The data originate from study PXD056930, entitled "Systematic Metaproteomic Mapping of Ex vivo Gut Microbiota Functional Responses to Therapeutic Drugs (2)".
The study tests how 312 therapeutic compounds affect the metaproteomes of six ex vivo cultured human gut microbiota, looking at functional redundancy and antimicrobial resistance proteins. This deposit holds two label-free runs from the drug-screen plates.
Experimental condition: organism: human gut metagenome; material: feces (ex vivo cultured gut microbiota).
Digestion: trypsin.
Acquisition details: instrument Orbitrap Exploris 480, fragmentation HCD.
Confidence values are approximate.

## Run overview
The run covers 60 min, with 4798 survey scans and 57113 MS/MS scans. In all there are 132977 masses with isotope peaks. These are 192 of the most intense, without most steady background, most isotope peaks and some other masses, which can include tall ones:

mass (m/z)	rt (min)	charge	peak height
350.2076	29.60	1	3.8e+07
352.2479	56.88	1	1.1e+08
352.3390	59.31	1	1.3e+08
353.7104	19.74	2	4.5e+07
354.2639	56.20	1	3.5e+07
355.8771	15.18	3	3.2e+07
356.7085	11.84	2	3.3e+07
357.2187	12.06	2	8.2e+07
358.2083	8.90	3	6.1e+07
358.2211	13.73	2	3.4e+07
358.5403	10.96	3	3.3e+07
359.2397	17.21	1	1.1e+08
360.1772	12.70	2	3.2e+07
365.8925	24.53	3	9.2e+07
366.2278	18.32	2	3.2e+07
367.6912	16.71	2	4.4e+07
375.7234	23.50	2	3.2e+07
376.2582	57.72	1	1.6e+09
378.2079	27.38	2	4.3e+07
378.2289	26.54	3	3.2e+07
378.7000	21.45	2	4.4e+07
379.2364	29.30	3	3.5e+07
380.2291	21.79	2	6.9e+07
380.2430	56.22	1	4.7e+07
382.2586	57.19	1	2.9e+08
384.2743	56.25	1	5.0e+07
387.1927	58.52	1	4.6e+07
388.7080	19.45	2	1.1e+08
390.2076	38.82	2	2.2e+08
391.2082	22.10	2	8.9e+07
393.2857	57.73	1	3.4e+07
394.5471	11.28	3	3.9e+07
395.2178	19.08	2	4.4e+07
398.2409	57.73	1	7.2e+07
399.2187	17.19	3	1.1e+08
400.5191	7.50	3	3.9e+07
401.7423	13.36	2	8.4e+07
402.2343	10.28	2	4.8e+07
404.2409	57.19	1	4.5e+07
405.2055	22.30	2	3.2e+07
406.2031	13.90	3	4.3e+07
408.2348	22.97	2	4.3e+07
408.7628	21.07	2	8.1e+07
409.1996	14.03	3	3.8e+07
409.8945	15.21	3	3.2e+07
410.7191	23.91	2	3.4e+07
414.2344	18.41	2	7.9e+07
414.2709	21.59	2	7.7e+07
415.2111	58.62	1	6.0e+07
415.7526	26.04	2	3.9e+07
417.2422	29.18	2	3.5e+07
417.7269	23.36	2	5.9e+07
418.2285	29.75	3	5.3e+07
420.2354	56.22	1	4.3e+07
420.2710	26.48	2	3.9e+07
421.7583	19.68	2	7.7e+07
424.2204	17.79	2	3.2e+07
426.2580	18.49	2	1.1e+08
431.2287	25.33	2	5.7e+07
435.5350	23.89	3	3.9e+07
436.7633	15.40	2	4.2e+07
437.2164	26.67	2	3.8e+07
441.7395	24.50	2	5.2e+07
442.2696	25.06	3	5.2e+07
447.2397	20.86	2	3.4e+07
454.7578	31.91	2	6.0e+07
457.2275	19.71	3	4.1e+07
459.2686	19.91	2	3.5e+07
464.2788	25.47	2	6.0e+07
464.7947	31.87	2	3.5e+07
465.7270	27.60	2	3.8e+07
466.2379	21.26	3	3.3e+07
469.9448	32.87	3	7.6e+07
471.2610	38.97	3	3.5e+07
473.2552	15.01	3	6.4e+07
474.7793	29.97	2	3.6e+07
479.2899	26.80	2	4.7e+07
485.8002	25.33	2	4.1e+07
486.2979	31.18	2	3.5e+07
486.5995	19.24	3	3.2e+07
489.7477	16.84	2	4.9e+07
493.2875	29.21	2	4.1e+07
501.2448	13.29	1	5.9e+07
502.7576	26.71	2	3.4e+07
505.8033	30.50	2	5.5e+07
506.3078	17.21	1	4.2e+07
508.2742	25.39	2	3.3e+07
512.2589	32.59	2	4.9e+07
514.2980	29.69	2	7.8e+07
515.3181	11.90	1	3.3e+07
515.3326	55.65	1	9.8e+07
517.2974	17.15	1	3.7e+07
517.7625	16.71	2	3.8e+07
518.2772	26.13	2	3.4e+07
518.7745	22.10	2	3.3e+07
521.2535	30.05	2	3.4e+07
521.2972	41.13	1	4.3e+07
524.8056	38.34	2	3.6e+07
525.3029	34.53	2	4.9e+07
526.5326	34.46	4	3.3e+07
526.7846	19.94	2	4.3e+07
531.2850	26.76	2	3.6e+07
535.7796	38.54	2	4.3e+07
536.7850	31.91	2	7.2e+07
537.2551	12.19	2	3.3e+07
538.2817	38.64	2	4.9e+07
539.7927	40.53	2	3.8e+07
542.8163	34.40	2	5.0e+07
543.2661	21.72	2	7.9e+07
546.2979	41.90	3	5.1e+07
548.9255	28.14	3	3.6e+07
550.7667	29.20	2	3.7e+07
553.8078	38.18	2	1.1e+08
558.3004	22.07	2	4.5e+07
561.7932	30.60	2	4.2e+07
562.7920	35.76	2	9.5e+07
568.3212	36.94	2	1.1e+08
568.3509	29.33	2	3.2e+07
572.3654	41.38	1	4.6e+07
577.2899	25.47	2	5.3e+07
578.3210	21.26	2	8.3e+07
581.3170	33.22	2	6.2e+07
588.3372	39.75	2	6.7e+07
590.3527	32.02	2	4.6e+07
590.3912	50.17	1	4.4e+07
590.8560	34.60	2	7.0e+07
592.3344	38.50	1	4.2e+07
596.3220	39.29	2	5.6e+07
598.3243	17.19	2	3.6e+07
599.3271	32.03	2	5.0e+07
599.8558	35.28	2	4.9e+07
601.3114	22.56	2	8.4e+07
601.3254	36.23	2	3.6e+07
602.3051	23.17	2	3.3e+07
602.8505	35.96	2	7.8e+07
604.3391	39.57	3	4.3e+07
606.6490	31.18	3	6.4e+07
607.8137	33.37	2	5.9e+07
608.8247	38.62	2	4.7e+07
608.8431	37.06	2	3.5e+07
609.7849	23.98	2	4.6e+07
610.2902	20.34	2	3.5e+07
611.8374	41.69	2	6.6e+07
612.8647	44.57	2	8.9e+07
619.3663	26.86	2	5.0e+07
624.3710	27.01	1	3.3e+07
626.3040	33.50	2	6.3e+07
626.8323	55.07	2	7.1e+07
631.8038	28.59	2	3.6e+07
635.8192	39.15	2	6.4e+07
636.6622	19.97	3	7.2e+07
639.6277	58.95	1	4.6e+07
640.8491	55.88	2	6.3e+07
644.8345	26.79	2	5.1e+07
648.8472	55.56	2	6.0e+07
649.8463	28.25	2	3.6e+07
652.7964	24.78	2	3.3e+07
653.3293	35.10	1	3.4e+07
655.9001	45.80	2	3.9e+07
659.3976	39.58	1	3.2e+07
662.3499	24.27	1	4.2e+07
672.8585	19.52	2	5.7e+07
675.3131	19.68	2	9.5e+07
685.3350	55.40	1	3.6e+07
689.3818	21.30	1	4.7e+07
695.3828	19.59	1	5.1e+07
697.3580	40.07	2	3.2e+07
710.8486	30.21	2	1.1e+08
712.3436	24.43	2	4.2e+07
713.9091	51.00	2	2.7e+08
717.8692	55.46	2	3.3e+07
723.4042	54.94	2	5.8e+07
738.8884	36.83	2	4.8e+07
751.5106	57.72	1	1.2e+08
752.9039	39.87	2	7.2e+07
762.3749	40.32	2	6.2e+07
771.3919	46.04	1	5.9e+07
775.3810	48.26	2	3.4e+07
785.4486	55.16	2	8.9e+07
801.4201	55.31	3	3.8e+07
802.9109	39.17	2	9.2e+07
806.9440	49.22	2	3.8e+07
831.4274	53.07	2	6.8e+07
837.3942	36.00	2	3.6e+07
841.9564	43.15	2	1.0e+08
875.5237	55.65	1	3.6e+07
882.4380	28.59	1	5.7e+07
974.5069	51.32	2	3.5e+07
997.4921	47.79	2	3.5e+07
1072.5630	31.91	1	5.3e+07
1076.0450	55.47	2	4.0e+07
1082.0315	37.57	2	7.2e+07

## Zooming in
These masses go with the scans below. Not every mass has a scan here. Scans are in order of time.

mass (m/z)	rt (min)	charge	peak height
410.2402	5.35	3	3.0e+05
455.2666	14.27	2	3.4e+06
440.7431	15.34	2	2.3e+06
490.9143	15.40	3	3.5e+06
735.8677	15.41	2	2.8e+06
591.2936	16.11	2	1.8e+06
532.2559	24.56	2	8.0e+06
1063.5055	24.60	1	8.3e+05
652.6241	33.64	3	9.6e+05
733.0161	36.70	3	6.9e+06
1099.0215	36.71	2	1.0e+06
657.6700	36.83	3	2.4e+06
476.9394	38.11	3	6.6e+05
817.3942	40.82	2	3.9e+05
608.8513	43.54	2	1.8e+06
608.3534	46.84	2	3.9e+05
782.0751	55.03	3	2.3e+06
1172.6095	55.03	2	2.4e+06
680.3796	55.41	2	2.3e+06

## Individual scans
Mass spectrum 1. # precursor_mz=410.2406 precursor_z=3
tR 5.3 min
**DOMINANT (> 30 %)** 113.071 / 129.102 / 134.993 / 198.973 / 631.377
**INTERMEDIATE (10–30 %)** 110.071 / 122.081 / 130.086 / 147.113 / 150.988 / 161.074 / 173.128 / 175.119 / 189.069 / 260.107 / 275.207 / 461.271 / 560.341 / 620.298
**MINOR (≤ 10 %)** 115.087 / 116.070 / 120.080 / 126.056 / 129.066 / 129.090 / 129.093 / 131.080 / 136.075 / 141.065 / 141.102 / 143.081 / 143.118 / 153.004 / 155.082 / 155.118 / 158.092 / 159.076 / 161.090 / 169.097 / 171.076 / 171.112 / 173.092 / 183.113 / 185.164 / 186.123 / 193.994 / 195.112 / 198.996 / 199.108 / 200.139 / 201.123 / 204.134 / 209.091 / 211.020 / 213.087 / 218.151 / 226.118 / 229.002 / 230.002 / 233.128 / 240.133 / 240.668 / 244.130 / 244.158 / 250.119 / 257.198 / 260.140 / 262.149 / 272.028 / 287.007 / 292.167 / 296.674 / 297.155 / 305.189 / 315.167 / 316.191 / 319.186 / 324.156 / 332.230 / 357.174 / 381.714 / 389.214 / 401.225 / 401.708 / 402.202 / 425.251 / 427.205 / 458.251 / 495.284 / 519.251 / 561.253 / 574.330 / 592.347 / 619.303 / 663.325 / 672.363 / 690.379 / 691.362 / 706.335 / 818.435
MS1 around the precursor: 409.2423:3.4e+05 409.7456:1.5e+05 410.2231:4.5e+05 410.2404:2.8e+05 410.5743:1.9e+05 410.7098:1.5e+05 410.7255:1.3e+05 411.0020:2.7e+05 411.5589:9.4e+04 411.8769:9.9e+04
Assignment: GKKPPEPYKGK
Match confidence: 0.90
Interpreted peaks: 129.102: y1-H2O, 130.086: y1-NH3, 136.075: Y immonium, 147.113: y1, 169.097: b2-NH3, 186.123: b2, 204.134: y2, 296.674: y5++, 319.186: b6++, 332.230: y3, 458.251: y8++, 495.284: y4, 592.347: y5, 818.435: y7

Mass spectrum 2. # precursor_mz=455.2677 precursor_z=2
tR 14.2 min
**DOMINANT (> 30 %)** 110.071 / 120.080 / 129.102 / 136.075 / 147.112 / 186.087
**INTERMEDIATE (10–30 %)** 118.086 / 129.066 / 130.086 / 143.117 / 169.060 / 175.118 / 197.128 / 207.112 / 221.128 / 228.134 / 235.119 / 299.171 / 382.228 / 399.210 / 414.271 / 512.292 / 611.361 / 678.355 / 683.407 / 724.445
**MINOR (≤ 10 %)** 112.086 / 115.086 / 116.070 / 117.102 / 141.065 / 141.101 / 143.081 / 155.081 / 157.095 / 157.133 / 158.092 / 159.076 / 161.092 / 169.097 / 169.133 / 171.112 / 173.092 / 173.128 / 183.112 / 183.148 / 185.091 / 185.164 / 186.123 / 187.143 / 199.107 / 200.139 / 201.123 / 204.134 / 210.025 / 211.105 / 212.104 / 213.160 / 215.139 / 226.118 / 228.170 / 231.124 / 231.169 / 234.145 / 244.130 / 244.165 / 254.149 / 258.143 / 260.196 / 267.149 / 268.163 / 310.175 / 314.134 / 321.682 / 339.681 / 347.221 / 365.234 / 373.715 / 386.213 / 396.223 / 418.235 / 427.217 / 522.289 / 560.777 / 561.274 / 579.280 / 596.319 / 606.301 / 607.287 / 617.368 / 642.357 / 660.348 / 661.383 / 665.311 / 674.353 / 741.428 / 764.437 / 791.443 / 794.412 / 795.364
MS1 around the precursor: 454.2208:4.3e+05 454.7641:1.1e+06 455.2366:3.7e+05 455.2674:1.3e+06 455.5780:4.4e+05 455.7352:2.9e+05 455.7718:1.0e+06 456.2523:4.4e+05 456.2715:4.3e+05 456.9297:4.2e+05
Assignment: GQLVLSHR
Match confidence: 0.98
Interpreted peaks: 110.071: H immonium, 112.086: R-NH3 immonium, 158.092: a2, 169.060: b2-NH3, 175.118: y1, 186.087: b2, 299.171: b3, 399.210: y3, 512.292: y4, 611.361: y5, 724.445: y6

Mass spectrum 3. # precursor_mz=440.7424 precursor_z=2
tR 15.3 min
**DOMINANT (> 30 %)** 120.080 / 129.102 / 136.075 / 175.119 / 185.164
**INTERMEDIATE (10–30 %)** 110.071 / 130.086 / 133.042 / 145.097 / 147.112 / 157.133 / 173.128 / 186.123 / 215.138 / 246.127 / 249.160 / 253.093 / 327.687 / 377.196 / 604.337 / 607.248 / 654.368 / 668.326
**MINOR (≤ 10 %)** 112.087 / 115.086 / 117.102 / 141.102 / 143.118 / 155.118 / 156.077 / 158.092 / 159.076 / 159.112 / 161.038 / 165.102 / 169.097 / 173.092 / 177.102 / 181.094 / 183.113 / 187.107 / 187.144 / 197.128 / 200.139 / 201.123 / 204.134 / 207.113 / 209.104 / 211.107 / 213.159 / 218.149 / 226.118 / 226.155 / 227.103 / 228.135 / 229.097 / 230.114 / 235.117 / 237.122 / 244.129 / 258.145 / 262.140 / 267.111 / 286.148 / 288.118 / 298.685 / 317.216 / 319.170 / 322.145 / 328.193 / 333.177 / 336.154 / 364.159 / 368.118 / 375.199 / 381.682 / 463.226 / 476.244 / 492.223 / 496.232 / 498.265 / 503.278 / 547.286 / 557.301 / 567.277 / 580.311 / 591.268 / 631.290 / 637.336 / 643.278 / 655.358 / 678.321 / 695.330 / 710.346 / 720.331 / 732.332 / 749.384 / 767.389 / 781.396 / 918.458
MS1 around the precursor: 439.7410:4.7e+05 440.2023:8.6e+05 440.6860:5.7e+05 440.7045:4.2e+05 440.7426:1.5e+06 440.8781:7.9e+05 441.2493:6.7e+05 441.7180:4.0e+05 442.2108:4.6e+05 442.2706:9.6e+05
Assignment: VITAYADK
Match confidence: 0.95
Interpreted peaks: 129.102: y1-H2O, 130.086: y1-NH3, 136.075: Y immonium, 147.112: y1, 185.164: a2, 213.159: b2, 244.129: y2-H2O, 262.140: y2, 333.177: y3, 567.277: y5, 668.326: y6

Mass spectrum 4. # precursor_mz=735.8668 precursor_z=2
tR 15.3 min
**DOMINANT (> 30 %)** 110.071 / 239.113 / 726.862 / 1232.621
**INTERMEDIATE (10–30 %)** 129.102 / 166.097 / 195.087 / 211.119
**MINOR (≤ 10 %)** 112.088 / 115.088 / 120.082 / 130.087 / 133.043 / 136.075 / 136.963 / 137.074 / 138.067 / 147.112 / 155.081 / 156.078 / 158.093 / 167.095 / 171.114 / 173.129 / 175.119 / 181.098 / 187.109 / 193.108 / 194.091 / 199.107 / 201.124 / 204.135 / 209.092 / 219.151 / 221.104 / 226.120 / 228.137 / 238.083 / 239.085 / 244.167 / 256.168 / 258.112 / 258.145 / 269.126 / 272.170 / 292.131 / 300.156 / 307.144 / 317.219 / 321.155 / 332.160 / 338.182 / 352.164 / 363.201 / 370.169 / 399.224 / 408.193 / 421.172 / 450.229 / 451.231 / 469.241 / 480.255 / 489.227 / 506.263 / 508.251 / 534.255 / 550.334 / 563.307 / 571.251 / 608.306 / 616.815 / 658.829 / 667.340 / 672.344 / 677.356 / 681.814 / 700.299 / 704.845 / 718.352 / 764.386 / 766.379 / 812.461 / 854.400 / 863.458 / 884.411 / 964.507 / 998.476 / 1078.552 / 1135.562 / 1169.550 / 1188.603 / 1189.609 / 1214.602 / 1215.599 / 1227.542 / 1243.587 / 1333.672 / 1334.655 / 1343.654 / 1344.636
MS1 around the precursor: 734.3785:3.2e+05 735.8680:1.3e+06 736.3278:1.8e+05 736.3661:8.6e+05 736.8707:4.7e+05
Assignment: HTPGNTVSNLSSTR
Match confidence: 0.99
Interpreted peaks: 110.071: H immonium, 112.088: R-NH3 immonium, 155.081: internal PG, 158.093: y1-NH3, 171.114: internal TP-CO, 173.129: internal TV-CO, 175.119: y1, 181.098: internal TP-H2O, 187.109: internal VS, 199.107: internal TP, 201.124: internal TV, 211.119: a2, 221.104: b2-H2O, 239.113: b2, 269.126: internal PGN, 363.201: y3, 370.169: internal TPGN, 450.229: y4, 469.241: internal PGNTV, 489.227: b5-H2O, 563.307: y5, 608.306: y12-NH3++, 616.815: y12++, 658.829: y13-NH3++, 667.340: y13++, 677.356: y6, 726.862: precursor-H2O++, 764.386: y7, 863.458: y8, 964.507: y9, 1078.552: y10, 1135.562: y11, 1214.602: y12-H2O, 1215.599: y12-NH3, 1232.621: y12, 1333.672: y13

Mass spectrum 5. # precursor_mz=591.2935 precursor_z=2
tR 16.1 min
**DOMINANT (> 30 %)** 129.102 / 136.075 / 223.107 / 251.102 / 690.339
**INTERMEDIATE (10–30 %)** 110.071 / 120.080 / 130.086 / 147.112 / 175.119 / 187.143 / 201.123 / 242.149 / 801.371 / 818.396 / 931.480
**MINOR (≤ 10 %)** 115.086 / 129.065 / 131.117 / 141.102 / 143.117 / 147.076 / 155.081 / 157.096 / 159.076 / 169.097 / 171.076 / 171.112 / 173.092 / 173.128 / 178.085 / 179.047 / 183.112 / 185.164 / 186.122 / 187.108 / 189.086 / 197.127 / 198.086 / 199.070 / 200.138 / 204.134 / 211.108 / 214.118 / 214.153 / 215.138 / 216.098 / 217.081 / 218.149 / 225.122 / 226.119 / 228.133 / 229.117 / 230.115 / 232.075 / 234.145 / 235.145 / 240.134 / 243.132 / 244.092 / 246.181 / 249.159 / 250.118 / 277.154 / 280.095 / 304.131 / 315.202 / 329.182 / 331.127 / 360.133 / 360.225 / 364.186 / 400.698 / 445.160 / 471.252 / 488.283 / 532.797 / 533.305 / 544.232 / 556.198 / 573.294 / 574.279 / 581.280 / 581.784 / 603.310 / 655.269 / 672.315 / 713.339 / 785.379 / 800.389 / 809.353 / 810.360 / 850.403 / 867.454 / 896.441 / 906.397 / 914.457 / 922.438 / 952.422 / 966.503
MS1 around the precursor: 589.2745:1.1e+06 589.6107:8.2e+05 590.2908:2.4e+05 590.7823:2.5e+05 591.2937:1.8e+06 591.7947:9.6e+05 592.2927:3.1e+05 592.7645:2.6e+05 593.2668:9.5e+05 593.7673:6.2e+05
Assignment: SYLQSDQNVK
Match confidence: 0.99
Interpreted peaks: 129.102: y1-H2O, 130.086: y1-NH3, 136.075: Y immonium, 147.112: y1, 186.122: internal NV-CO, 198.086: internal QS-H2O, 214.118: internal NV, 214.153: internal LQ-CO, 216.098: internal QS, 223.107: a2, 242.149: internal LQ, 244.092: internal DQ, 246.181: y2, 249.159: internal YL-CO, 251.102: b2, 277.154: internal YL, 329.182: internal LQS, 331.127: internal QSD, 360.225: y3, 364.186: b3, 400.698: y7-H2O++, 471.252: y4-NH3, 488.283: y4, 603.310: y5, 690.339: y6, 800.389: y7-H2O, 801.371: y7-NH3, 818.396: y7, 914.457: y8-NH3, 931.480: y8

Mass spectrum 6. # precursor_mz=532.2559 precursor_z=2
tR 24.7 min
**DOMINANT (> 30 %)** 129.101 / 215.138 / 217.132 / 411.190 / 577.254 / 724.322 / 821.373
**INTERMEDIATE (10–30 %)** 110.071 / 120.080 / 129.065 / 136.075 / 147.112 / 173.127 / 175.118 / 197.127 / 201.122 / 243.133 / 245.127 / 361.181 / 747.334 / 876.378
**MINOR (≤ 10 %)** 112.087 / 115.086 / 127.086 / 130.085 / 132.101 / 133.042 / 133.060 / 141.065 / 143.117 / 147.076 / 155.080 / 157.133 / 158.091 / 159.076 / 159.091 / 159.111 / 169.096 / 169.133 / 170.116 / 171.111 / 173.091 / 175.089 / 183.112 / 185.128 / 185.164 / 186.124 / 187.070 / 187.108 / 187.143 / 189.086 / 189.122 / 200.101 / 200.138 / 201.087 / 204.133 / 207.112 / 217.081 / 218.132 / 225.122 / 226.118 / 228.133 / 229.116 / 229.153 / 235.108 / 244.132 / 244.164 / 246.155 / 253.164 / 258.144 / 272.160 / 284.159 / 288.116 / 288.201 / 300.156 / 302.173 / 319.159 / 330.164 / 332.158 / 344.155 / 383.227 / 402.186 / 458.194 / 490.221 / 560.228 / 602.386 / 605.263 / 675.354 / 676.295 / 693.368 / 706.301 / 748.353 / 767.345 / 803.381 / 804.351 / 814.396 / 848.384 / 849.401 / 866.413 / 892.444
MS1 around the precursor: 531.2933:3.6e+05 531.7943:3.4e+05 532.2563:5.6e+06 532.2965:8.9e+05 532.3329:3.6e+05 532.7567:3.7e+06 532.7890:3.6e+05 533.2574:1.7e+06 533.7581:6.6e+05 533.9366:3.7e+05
Assignment: EIPFSEGER
Match confidence: 0.99
Interpreted peaks: 112.087: R-NH3 immonium, 120.080: F immonium, 158.091: y1-NH3, 159.076: internal EG-CO, 175.118: y1, 187.070: internal EG, 189.086: internal SE-CO, 207.112: internal FS-CO, 215.138: a2, 217.081: internal SE, 217.132: internal PF-CO, 225.122: b2-H2O, 235.108: internal FS, 243.133: b2, 245.127: internal PF, 332.158: internal PFS, 344.155: y3-NH3, 361.181: y3, 402.186: y7-H2O++, 411.190: y7++, 490.221: y4, 560.228: y5-NH3, 577.254: y5, 724.322: y6, 804.351: y7-NH3, 821.373: y7

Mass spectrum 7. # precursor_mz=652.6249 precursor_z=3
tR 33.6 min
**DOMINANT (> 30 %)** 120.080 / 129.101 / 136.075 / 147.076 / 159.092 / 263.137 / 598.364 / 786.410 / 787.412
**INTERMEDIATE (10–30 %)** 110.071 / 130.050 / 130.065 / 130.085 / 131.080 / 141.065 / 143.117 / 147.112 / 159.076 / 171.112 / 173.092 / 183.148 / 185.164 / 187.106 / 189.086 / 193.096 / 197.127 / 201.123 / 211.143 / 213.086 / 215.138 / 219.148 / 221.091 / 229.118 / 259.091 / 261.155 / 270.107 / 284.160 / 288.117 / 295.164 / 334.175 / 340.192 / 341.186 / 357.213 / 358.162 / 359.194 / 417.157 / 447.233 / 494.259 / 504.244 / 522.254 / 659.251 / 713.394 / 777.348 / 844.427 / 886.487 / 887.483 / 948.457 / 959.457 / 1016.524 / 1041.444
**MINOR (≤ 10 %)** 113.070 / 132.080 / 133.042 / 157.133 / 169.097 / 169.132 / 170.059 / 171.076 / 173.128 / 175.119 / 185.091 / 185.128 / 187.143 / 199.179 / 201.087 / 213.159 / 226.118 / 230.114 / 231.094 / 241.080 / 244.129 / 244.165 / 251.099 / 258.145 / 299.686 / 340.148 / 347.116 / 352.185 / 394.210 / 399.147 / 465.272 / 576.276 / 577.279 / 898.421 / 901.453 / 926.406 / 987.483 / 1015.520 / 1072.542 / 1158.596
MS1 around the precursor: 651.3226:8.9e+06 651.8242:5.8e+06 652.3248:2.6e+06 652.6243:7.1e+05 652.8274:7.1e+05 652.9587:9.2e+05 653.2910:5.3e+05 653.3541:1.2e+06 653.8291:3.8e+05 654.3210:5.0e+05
Assignment: WC(cam)YGSETIDMDPTRPK
Match confidence: 0.98
Interpreted peaks: 129.101: y1-H2O, 130.085: y1-NH3, 133.042: C(cam) immonium, 136.075: Y immonium, 147.112: y1, 159.092: W immonium, 244.165: y2, 299.686: y5++, 347.116: b2, 598.364: y5, 713.394: y6, 844.427: y7, 959.457: y8, 1072.542: y9

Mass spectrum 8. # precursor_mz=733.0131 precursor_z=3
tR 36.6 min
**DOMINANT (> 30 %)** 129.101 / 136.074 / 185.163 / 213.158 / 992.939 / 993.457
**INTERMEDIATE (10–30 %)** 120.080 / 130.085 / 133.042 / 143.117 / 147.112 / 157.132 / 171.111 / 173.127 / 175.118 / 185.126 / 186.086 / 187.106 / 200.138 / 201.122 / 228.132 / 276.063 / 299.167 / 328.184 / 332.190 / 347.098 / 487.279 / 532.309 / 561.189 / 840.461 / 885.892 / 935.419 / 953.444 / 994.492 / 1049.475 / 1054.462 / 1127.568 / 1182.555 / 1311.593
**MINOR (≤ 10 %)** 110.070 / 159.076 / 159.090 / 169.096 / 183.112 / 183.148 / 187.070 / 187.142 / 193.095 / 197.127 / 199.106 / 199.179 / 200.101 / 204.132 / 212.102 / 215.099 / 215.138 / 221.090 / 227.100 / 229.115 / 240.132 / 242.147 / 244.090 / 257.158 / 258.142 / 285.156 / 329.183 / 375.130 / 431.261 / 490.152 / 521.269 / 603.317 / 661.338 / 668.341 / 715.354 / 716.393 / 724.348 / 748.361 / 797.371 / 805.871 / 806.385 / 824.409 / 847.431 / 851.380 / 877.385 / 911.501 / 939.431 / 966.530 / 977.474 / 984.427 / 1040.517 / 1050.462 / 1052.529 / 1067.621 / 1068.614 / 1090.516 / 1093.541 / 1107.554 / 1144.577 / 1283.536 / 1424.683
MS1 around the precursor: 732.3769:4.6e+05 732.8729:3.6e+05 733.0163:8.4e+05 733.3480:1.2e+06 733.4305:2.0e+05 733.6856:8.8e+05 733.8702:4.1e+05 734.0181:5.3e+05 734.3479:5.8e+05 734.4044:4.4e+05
Assignment: VLDVC(cam)DALEKDDYETVGQK
Match confidence: 0.99
Interpreted peaks: 129.101: y1-H2O, 130.085: y1-NH3, 133.042: C(cam) immonium, 136.074: Y immonium, 147.112: y1, 157.132: internal AL-CO, 159.076: internal DA-CO, 173.127: internal TV-CO, 183.112: internal TV-H2O, 185.126: internal AL, 185.163: a2, 186.086: internal GQ, 187.070: internal DA, 187.106: internal DV-CO, 201.122: internal TV, 213.158: b2, 215.099: internal DV, 229.115: internal LD, 257.158: y2-H2O, 258.142: y2-NH3, 276.063: internal C(cam)D, 285.156: internal VGQ, 328.184: b3, 332.190: y3, 347.098: internal C(cam)DA, 375.130: internal DVC(cam), 431.261: y4, 532.309: y5, 661.338: y6, 748.361: y13++, 797.371: y14-NH3++, 805.871: y14++, 824.409: y7, 877.385: y15-NH3++, 885.892: y15++, 935.419: y16++, 939.431: y8, 984.427: y17-NH3++, 992.939: y17++, 1049.475: y18++, 1054.462: y9, 1182.555: y10, 1311.593: y11, 1424.683: y12

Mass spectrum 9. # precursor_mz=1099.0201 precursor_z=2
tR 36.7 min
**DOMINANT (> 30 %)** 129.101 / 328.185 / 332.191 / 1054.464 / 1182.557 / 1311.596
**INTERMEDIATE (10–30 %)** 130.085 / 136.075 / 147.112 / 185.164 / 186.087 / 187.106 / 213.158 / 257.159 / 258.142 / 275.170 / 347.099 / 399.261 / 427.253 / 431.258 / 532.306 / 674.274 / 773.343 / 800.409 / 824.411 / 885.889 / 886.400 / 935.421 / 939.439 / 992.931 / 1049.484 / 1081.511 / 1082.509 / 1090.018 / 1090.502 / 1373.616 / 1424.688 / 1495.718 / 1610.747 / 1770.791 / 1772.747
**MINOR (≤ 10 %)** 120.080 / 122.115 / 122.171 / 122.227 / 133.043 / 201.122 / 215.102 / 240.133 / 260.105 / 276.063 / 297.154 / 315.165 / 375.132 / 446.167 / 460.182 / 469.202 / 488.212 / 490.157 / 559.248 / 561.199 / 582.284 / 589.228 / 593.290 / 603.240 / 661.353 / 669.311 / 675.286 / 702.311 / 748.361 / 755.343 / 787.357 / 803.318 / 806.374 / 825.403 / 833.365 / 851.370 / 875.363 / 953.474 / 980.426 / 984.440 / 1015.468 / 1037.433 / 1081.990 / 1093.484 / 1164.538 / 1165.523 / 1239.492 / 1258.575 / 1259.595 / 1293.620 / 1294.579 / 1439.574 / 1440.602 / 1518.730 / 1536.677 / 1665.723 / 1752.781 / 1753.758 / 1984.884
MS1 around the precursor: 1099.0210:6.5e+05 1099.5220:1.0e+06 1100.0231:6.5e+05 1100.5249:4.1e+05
Same neutral mass as scan 8, in a different charge state and at about the same time. Recurring here: scan 8's y10, y11, y12, y13++, y15++, y16++, y17++ and y18++.
Assignment: VLDVC(cam)DALEKDDYETVGQK
Match confidence: 0.99
Interpreted peaks: 129.101: y1-H2O, 130.085: y1-NH3, 133.043: C(cam) immonium, 136.075: Y immonium, 147.112: y1, 185.164: a2, 186.087: internal GQ, 187.106: internal DV-CO, 201.122: internal TV, 213.158: b2, 215.102: internal DV, 257.159: y2-H2O, 258.142: y2-NH3, 260.105: internal VC(cam), 275.170: y2, 276.063: internal C(cam)D, 315.165: y3-NH3, 328.185: b3, 332.191: y3, 347.099: internal C(cam)DA, 375.132: internal DVC(cam), 399.261: a4, 427.253: b4, 431.258: y4, 446.167: internal VC(cam)DA, 460.182: internal C(cam)DAL, 488.212: internal LDVC(cam), 490.157: internal DVC(cam)D, 532.306: y5, 661.353: y6, 702.311: b6, 748.361: y13++, 755.343: b7-H2O, 773.343: b7, 824.411: y7, 833.365: b14++, 885.889: y15++, 935.421: y16++, 939.439: y8, 992.931: y17++, 1015.468: b9, 1037.433: y9-NH3, 1049.484: y18++, 1054.464: y9, 1090.018: precursor-H2O++, 1090.502: precursor-NH3++, 1164.538: y10-H2O, 1165.523: y10-NH3, 1182.557: y10, 1294.579: y11-NH3, 1311.596: y11, 1373.616: b12, 1424.688: y12, 1495.718: y13, 1536.677: b13, 1610.747: y14, 1665.723: b14, 1752.781: y15-H2O, 1753.758: y15-NH3, 1770.791: y15, 1984.884: y17

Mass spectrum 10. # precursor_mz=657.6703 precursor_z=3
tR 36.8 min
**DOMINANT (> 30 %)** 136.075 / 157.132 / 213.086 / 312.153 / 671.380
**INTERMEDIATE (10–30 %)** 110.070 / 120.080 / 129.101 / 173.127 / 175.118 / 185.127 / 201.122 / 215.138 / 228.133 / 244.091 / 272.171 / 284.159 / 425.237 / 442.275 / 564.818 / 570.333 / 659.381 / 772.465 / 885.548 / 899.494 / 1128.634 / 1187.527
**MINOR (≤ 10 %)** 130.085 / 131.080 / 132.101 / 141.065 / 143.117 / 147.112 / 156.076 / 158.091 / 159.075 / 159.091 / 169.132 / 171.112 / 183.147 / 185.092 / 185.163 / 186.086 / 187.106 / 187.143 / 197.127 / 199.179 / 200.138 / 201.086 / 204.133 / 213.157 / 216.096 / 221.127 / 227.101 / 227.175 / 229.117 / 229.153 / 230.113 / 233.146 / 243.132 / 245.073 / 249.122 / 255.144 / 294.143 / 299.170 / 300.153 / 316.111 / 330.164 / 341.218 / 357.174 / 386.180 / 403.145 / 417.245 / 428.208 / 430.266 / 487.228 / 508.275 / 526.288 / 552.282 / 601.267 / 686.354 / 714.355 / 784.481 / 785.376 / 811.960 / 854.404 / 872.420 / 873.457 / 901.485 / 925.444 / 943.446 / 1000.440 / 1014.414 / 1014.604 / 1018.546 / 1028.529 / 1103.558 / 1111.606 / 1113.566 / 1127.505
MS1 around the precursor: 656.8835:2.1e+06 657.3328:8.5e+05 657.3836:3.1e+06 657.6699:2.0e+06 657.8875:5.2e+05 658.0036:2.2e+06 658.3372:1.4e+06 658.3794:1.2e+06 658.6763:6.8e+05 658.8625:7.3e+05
Assignment: TFHTGGIASAEDITQGLPR
Match confidence: 0.99
Interpreted peaks: 110.070: H immonium, 120.080: F immonium, 158.091: y1-NH3, 175.118: y1, 216.096: internal TGG, 221.127: a2, 228.133: internal GGI, 230.113: internal ASA, 249.122: b2, 255.144: y2-NH3, 272.171: y2, 299.170: internal QGL, 312.153: internal DIT-H2O, 316.111: internal AED, 330.164: internal DIT, 386.180: b3, 403.145: internal SAED, 442.275: y4, 487.228: b4, 570.333: y5, 601.267: b6, 671.380: y6, 686.354: a7, 714.355: b7, 854.404: b9-H2O, 872.420: b9, 899.494: y8, 925.444: b10-H2O, 1028.529: y9, 1187.527: b12

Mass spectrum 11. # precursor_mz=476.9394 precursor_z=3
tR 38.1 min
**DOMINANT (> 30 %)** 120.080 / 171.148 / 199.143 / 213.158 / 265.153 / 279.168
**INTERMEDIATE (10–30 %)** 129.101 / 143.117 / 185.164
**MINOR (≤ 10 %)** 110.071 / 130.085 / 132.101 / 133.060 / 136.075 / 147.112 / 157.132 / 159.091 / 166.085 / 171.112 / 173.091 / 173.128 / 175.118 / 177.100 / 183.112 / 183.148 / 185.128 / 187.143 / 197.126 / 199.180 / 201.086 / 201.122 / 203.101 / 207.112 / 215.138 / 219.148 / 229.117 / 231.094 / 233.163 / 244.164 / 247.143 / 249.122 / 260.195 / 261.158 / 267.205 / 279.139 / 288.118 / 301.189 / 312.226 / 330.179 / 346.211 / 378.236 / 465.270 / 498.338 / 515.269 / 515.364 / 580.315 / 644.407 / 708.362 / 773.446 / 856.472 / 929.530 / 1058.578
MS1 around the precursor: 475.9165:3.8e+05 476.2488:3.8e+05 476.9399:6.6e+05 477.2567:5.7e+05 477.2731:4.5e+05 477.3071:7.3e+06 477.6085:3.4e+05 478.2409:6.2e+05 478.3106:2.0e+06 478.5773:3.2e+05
Assignment: GLVTEGVEEVIKR
Match confidence: 0.90
Interpreted peaks: 143.117: a2, 171.112: b2, 175.118: y1, 465.270: y8++, 498.338: y4-NH3, 515.364: y4, 580.315: y10++, 644.407: y5, 773.446: y6, 929.530: y8, 1058.578: y9

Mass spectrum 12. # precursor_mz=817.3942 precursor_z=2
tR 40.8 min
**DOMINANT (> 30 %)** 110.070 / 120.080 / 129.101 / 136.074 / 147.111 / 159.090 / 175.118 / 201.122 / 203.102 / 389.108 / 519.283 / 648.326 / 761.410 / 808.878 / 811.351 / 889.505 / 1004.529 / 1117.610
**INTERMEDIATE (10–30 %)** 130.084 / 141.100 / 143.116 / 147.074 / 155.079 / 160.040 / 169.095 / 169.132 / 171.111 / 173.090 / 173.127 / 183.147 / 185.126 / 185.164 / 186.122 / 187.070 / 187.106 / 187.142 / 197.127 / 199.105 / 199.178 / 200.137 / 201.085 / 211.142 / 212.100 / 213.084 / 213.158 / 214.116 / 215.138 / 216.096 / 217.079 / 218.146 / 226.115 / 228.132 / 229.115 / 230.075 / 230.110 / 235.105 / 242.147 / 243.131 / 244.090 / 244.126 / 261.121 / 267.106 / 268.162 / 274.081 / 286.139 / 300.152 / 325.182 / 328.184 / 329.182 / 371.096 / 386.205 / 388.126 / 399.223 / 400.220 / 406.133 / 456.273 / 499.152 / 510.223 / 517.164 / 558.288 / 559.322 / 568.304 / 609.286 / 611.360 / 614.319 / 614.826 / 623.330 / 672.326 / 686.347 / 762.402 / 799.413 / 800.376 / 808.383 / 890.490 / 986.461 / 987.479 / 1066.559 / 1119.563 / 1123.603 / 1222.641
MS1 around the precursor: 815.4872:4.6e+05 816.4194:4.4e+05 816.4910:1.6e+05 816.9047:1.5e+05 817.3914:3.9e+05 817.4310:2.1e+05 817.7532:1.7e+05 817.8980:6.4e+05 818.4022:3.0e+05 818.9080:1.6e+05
Assignment: none found

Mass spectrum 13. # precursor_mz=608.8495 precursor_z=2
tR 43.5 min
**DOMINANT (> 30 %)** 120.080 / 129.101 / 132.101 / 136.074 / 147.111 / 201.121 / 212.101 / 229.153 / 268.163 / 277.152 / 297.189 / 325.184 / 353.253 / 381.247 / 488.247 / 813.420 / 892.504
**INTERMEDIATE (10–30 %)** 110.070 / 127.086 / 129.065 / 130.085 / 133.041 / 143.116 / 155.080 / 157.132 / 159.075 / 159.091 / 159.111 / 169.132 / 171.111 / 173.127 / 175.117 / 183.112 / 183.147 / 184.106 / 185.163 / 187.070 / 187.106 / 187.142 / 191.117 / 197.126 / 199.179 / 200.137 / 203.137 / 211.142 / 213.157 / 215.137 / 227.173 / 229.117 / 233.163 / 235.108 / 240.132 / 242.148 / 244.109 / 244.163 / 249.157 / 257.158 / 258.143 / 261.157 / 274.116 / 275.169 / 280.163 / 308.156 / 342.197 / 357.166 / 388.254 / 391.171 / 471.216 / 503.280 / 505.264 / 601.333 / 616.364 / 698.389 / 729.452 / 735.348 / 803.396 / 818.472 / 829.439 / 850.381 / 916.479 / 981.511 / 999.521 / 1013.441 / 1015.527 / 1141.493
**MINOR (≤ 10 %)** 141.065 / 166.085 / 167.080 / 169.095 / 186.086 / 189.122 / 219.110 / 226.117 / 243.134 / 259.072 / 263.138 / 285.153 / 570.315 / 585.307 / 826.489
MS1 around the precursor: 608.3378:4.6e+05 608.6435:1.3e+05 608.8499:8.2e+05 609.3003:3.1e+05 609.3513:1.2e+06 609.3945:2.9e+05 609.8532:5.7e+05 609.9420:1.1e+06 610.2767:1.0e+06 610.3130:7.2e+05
Assignment: PLNYLIDQLK
Match confidence: 0.55
Also possible: PLNYLIDLQK (prob. 0.40)
Two adjacent residues could be the other way round.
Interpreted peaks, taking the likeliest candidate: 129.101: y1-H2O, 130.085: y1-NH3, 136.074: Y immonium, 147.111: y1, 183.147: a2, 211.142: b2, 297.189: a3, 308.156: b3-NH3, 325.184: b3, 388.254: y3, 471.216: b4-NH3, 488.247: b4, 503.280: y4, 505.264: internal YLID, 601.333: b5, 616.364: y5, 729.452: y6, 829.439: b7, 892.504: y7

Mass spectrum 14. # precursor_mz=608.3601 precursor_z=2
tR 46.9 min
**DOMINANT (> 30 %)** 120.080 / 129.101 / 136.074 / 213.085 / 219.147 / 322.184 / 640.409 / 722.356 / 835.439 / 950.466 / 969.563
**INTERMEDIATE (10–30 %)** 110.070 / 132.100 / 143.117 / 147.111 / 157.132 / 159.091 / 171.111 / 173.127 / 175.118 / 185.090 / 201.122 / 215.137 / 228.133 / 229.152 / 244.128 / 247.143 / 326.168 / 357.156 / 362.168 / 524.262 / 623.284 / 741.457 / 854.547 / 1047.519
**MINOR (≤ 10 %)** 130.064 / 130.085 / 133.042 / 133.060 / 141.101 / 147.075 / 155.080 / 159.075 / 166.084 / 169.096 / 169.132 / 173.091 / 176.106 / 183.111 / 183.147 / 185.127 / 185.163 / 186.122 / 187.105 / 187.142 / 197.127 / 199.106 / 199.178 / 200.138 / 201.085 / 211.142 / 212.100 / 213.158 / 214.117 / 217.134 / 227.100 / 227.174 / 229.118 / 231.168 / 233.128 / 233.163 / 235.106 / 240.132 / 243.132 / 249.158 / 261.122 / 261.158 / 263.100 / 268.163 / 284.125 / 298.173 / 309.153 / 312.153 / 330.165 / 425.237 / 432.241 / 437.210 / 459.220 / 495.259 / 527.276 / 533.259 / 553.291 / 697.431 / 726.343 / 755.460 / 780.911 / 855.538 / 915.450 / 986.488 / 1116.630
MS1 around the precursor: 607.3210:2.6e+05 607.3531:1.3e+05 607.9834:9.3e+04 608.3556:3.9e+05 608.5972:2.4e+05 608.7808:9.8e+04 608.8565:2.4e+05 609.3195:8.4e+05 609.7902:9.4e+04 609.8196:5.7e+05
Assignment: VFDLTPAAIIR
Match confidence: 0.99
Interpreted peaks: 120.080: F immonium, 175.118: y1, 219.147: a2, 240.132: internal PAA, 247.143: b2, 312.153: internal DLT-H2O, 330.165: internal DLT, 362.168: b3, 640.409: y6, 741.457: y7, 854.547: y8, 969.563: y9, 1116.630: y10

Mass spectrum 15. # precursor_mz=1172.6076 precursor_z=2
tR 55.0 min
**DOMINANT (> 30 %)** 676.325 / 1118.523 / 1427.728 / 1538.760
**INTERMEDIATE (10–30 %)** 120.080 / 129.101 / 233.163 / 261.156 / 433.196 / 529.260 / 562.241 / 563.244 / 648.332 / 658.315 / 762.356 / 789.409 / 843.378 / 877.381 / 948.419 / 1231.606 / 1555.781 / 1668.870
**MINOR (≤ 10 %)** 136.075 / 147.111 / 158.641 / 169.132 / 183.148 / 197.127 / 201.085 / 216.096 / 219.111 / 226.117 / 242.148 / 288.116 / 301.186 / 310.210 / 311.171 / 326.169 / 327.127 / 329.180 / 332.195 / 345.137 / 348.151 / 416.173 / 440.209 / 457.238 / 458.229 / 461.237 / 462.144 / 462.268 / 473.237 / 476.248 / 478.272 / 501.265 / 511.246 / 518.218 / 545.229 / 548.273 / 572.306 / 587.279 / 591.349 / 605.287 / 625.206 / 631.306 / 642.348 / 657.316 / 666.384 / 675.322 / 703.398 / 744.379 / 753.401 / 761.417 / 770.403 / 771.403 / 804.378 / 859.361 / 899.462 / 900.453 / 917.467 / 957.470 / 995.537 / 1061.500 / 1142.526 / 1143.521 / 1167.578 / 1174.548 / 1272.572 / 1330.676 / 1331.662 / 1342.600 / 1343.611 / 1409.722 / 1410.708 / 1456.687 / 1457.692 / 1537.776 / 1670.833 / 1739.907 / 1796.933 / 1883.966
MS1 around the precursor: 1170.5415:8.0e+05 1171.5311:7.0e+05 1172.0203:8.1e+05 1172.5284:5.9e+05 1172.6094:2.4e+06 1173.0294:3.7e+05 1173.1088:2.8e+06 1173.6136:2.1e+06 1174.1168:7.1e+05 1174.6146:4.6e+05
Assignment: LFAESGAIQPVLGIADSLEGDNK
Match confidence: 0.99
Interpreted peaks: 120.080: F immonium, 129.101: y1-H2O, 147.111: y1, 169.132: internal PV-CO, 197.127: internal PV, 201.085: internal AE, 216.096: internal SGA, 219.111: internal FA, 226.117: internal QP, 233.163: a2, 242.148: internal IQ, 261.156: b2, 288.116: internal AES, 310.210: internal PVL, 329.180: internal SGAI, 332.195: b3, 345.137: internal AESG, 348.151: internal FAE, 416.173: y4-NH3, 433.196: y4, 461.237: b4, 548.273: b5, 562.241: y5, 587.279: b6-H2O, 605.287: b6, 648.332: a7, 657.316: y6-H2O, 658.315: b7-H2O, 675.322: y6, 676.325: b7, 761.417: a8, 762.356: y7, 771.403: b8-H2O, 789.409: b8, 877.381: y8, 899.462: b9-H2O, 917.467: b9, 948.419: y9, 1061.500: y10, 1118.523: y11, 1231.606: y12, 1330.676: y13, 1409.722: y14-H2O, 1410.708: y14-NH3, 1427.728: y14, 1537.776: y15-H2O, 1538.760: y15-NH3, 1555.781: y15, 1668.870: y16, 1739.907: y17, 1796.933: y18, 1883.966: y19

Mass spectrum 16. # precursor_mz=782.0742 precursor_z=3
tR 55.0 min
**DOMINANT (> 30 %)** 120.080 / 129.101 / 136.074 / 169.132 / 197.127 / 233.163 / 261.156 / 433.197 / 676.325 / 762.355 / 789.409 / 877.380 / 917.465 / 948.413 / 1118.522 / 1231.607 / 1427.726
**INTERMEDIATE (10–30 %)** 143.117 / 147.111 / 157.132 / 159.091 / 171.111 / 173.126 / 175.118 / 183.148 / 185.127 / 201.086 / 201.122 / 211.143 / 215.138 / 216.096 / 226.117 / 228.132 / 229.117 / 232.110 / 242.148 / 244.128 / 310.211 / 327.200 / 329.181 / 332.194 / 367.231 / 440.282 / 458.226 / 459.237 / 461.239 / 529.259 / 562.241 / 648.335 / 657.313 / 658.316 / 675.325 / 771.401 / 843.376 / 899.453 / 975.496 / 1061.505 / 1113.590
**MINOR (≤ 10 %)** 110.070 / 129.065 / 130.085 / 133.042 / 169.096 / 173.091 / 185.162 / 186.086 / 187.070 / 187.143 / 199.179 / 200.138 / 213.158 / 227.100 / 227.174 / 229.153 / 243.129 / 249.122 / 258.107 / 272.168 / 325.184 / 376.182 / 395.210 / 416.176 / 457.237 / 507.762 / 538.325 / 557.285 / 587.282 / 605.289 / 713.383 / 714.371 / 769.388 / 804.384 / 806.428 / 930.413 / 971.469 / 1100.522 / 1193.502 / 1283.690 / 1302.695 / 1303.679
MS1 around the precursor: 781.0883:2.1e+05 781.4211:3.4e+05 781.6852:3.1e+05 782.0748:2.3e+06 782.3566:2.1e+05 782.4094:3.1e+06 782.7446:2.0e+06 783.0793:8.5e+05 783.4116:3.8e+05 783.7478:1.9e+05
Same neutral mass as scan 15, in a different charge state and at about the same time. Shared peaks include scan 15's y6, y7, y8, y9, y10, y11, y12 and y14.
Assignment: LFAESGAIQPVLGIADSLEGDNK
Match confidence: 0.99
Interpreted peaks: 120.080: F immonium, 129.065: internal GA, 129.101: y1-H2O, 130.085: y1-NH3, 143.117: internal LG-CO, 147.111: y1, 157.132: internal AI-CO, 169.132: internal PV-CO, 171.111: internal LG, 173.091: internal AE-CO, 173.126: internal SL-CO, 185.127: internal AI, 185.162: internal VL-CO, 187.070: internal AD, 197.127: internal PV, 201.086: internal AE, 201.122: internal SL, 213.158: internal VL, 216.096: internal SGA, 226.117: internal QP, 233.163: a2, 242.148: internal IQ, 244.128: y2-NH3, 261.156: b2, 310.211: internal PVL, 325.184: internal QPV, 329.181: internal SGAI, 332.194: b3, 367.231: internal PVLG, 376.182: y3, 416.176: y4-NH3, 433.197: y4, 461.239: b4, 562.241: y5, 587.282: b6-H2O, 605.289: b6, 657.313: y6-H2O, 658.316: b7-H2O, 675.325: y6, 676.325: b7, 714.371: y14++, 762.355: y7, 769.388: y15-H2O++, 771.401: b8-H2O, 789.409: b8, 877.380: y8, 899.453: b9-H2O, 917.465: b9, 930.413: y9-H2O, 948.413: y9, 1061.505: y10, 1100.522: y11-H2O, 1113.590: b11, 1118.522: y11, 1231.607: y12, 1283.690: b13, 1427.726: y14

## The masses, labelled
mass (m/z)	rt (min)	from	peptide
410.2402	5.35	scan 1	GKKPPEPYKGK
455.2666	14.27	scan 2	GQLVLSHR
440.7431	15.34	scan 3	VITAYADK
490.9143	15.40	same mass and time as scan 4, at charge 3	HTPGNTVSNLSSTR
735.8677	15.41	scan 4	HTPGNTVSNLSSTR
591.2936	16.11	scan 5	SYLQSDQNVK
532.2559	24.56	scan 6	EIPFSEGER
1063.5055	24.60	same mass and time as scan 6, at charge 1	EIPFSEGER
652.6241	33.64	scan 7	WC(cam)YGSETIDMDPTRPK
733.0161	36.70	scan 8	VLDVC(cam)DALEKDDYETVGQK
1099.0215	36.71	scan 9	VLDVC(cam)DALEKDDYETVGQK
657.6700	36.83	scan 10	TFHTGGIASAEDITQGLPR
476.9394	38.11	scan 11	GLVTEGVEEVIKR
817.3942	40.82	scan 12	unassigned
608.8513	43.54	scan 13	PLNYLIDQLK (uncertain)
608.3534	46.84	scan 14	VFDLTPAAIIR
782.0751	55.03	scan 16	LFAESGAIQPVLGIADSLEGDNK
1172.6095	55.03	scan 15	LFAESGAIQPVLGIADSLEGDNK
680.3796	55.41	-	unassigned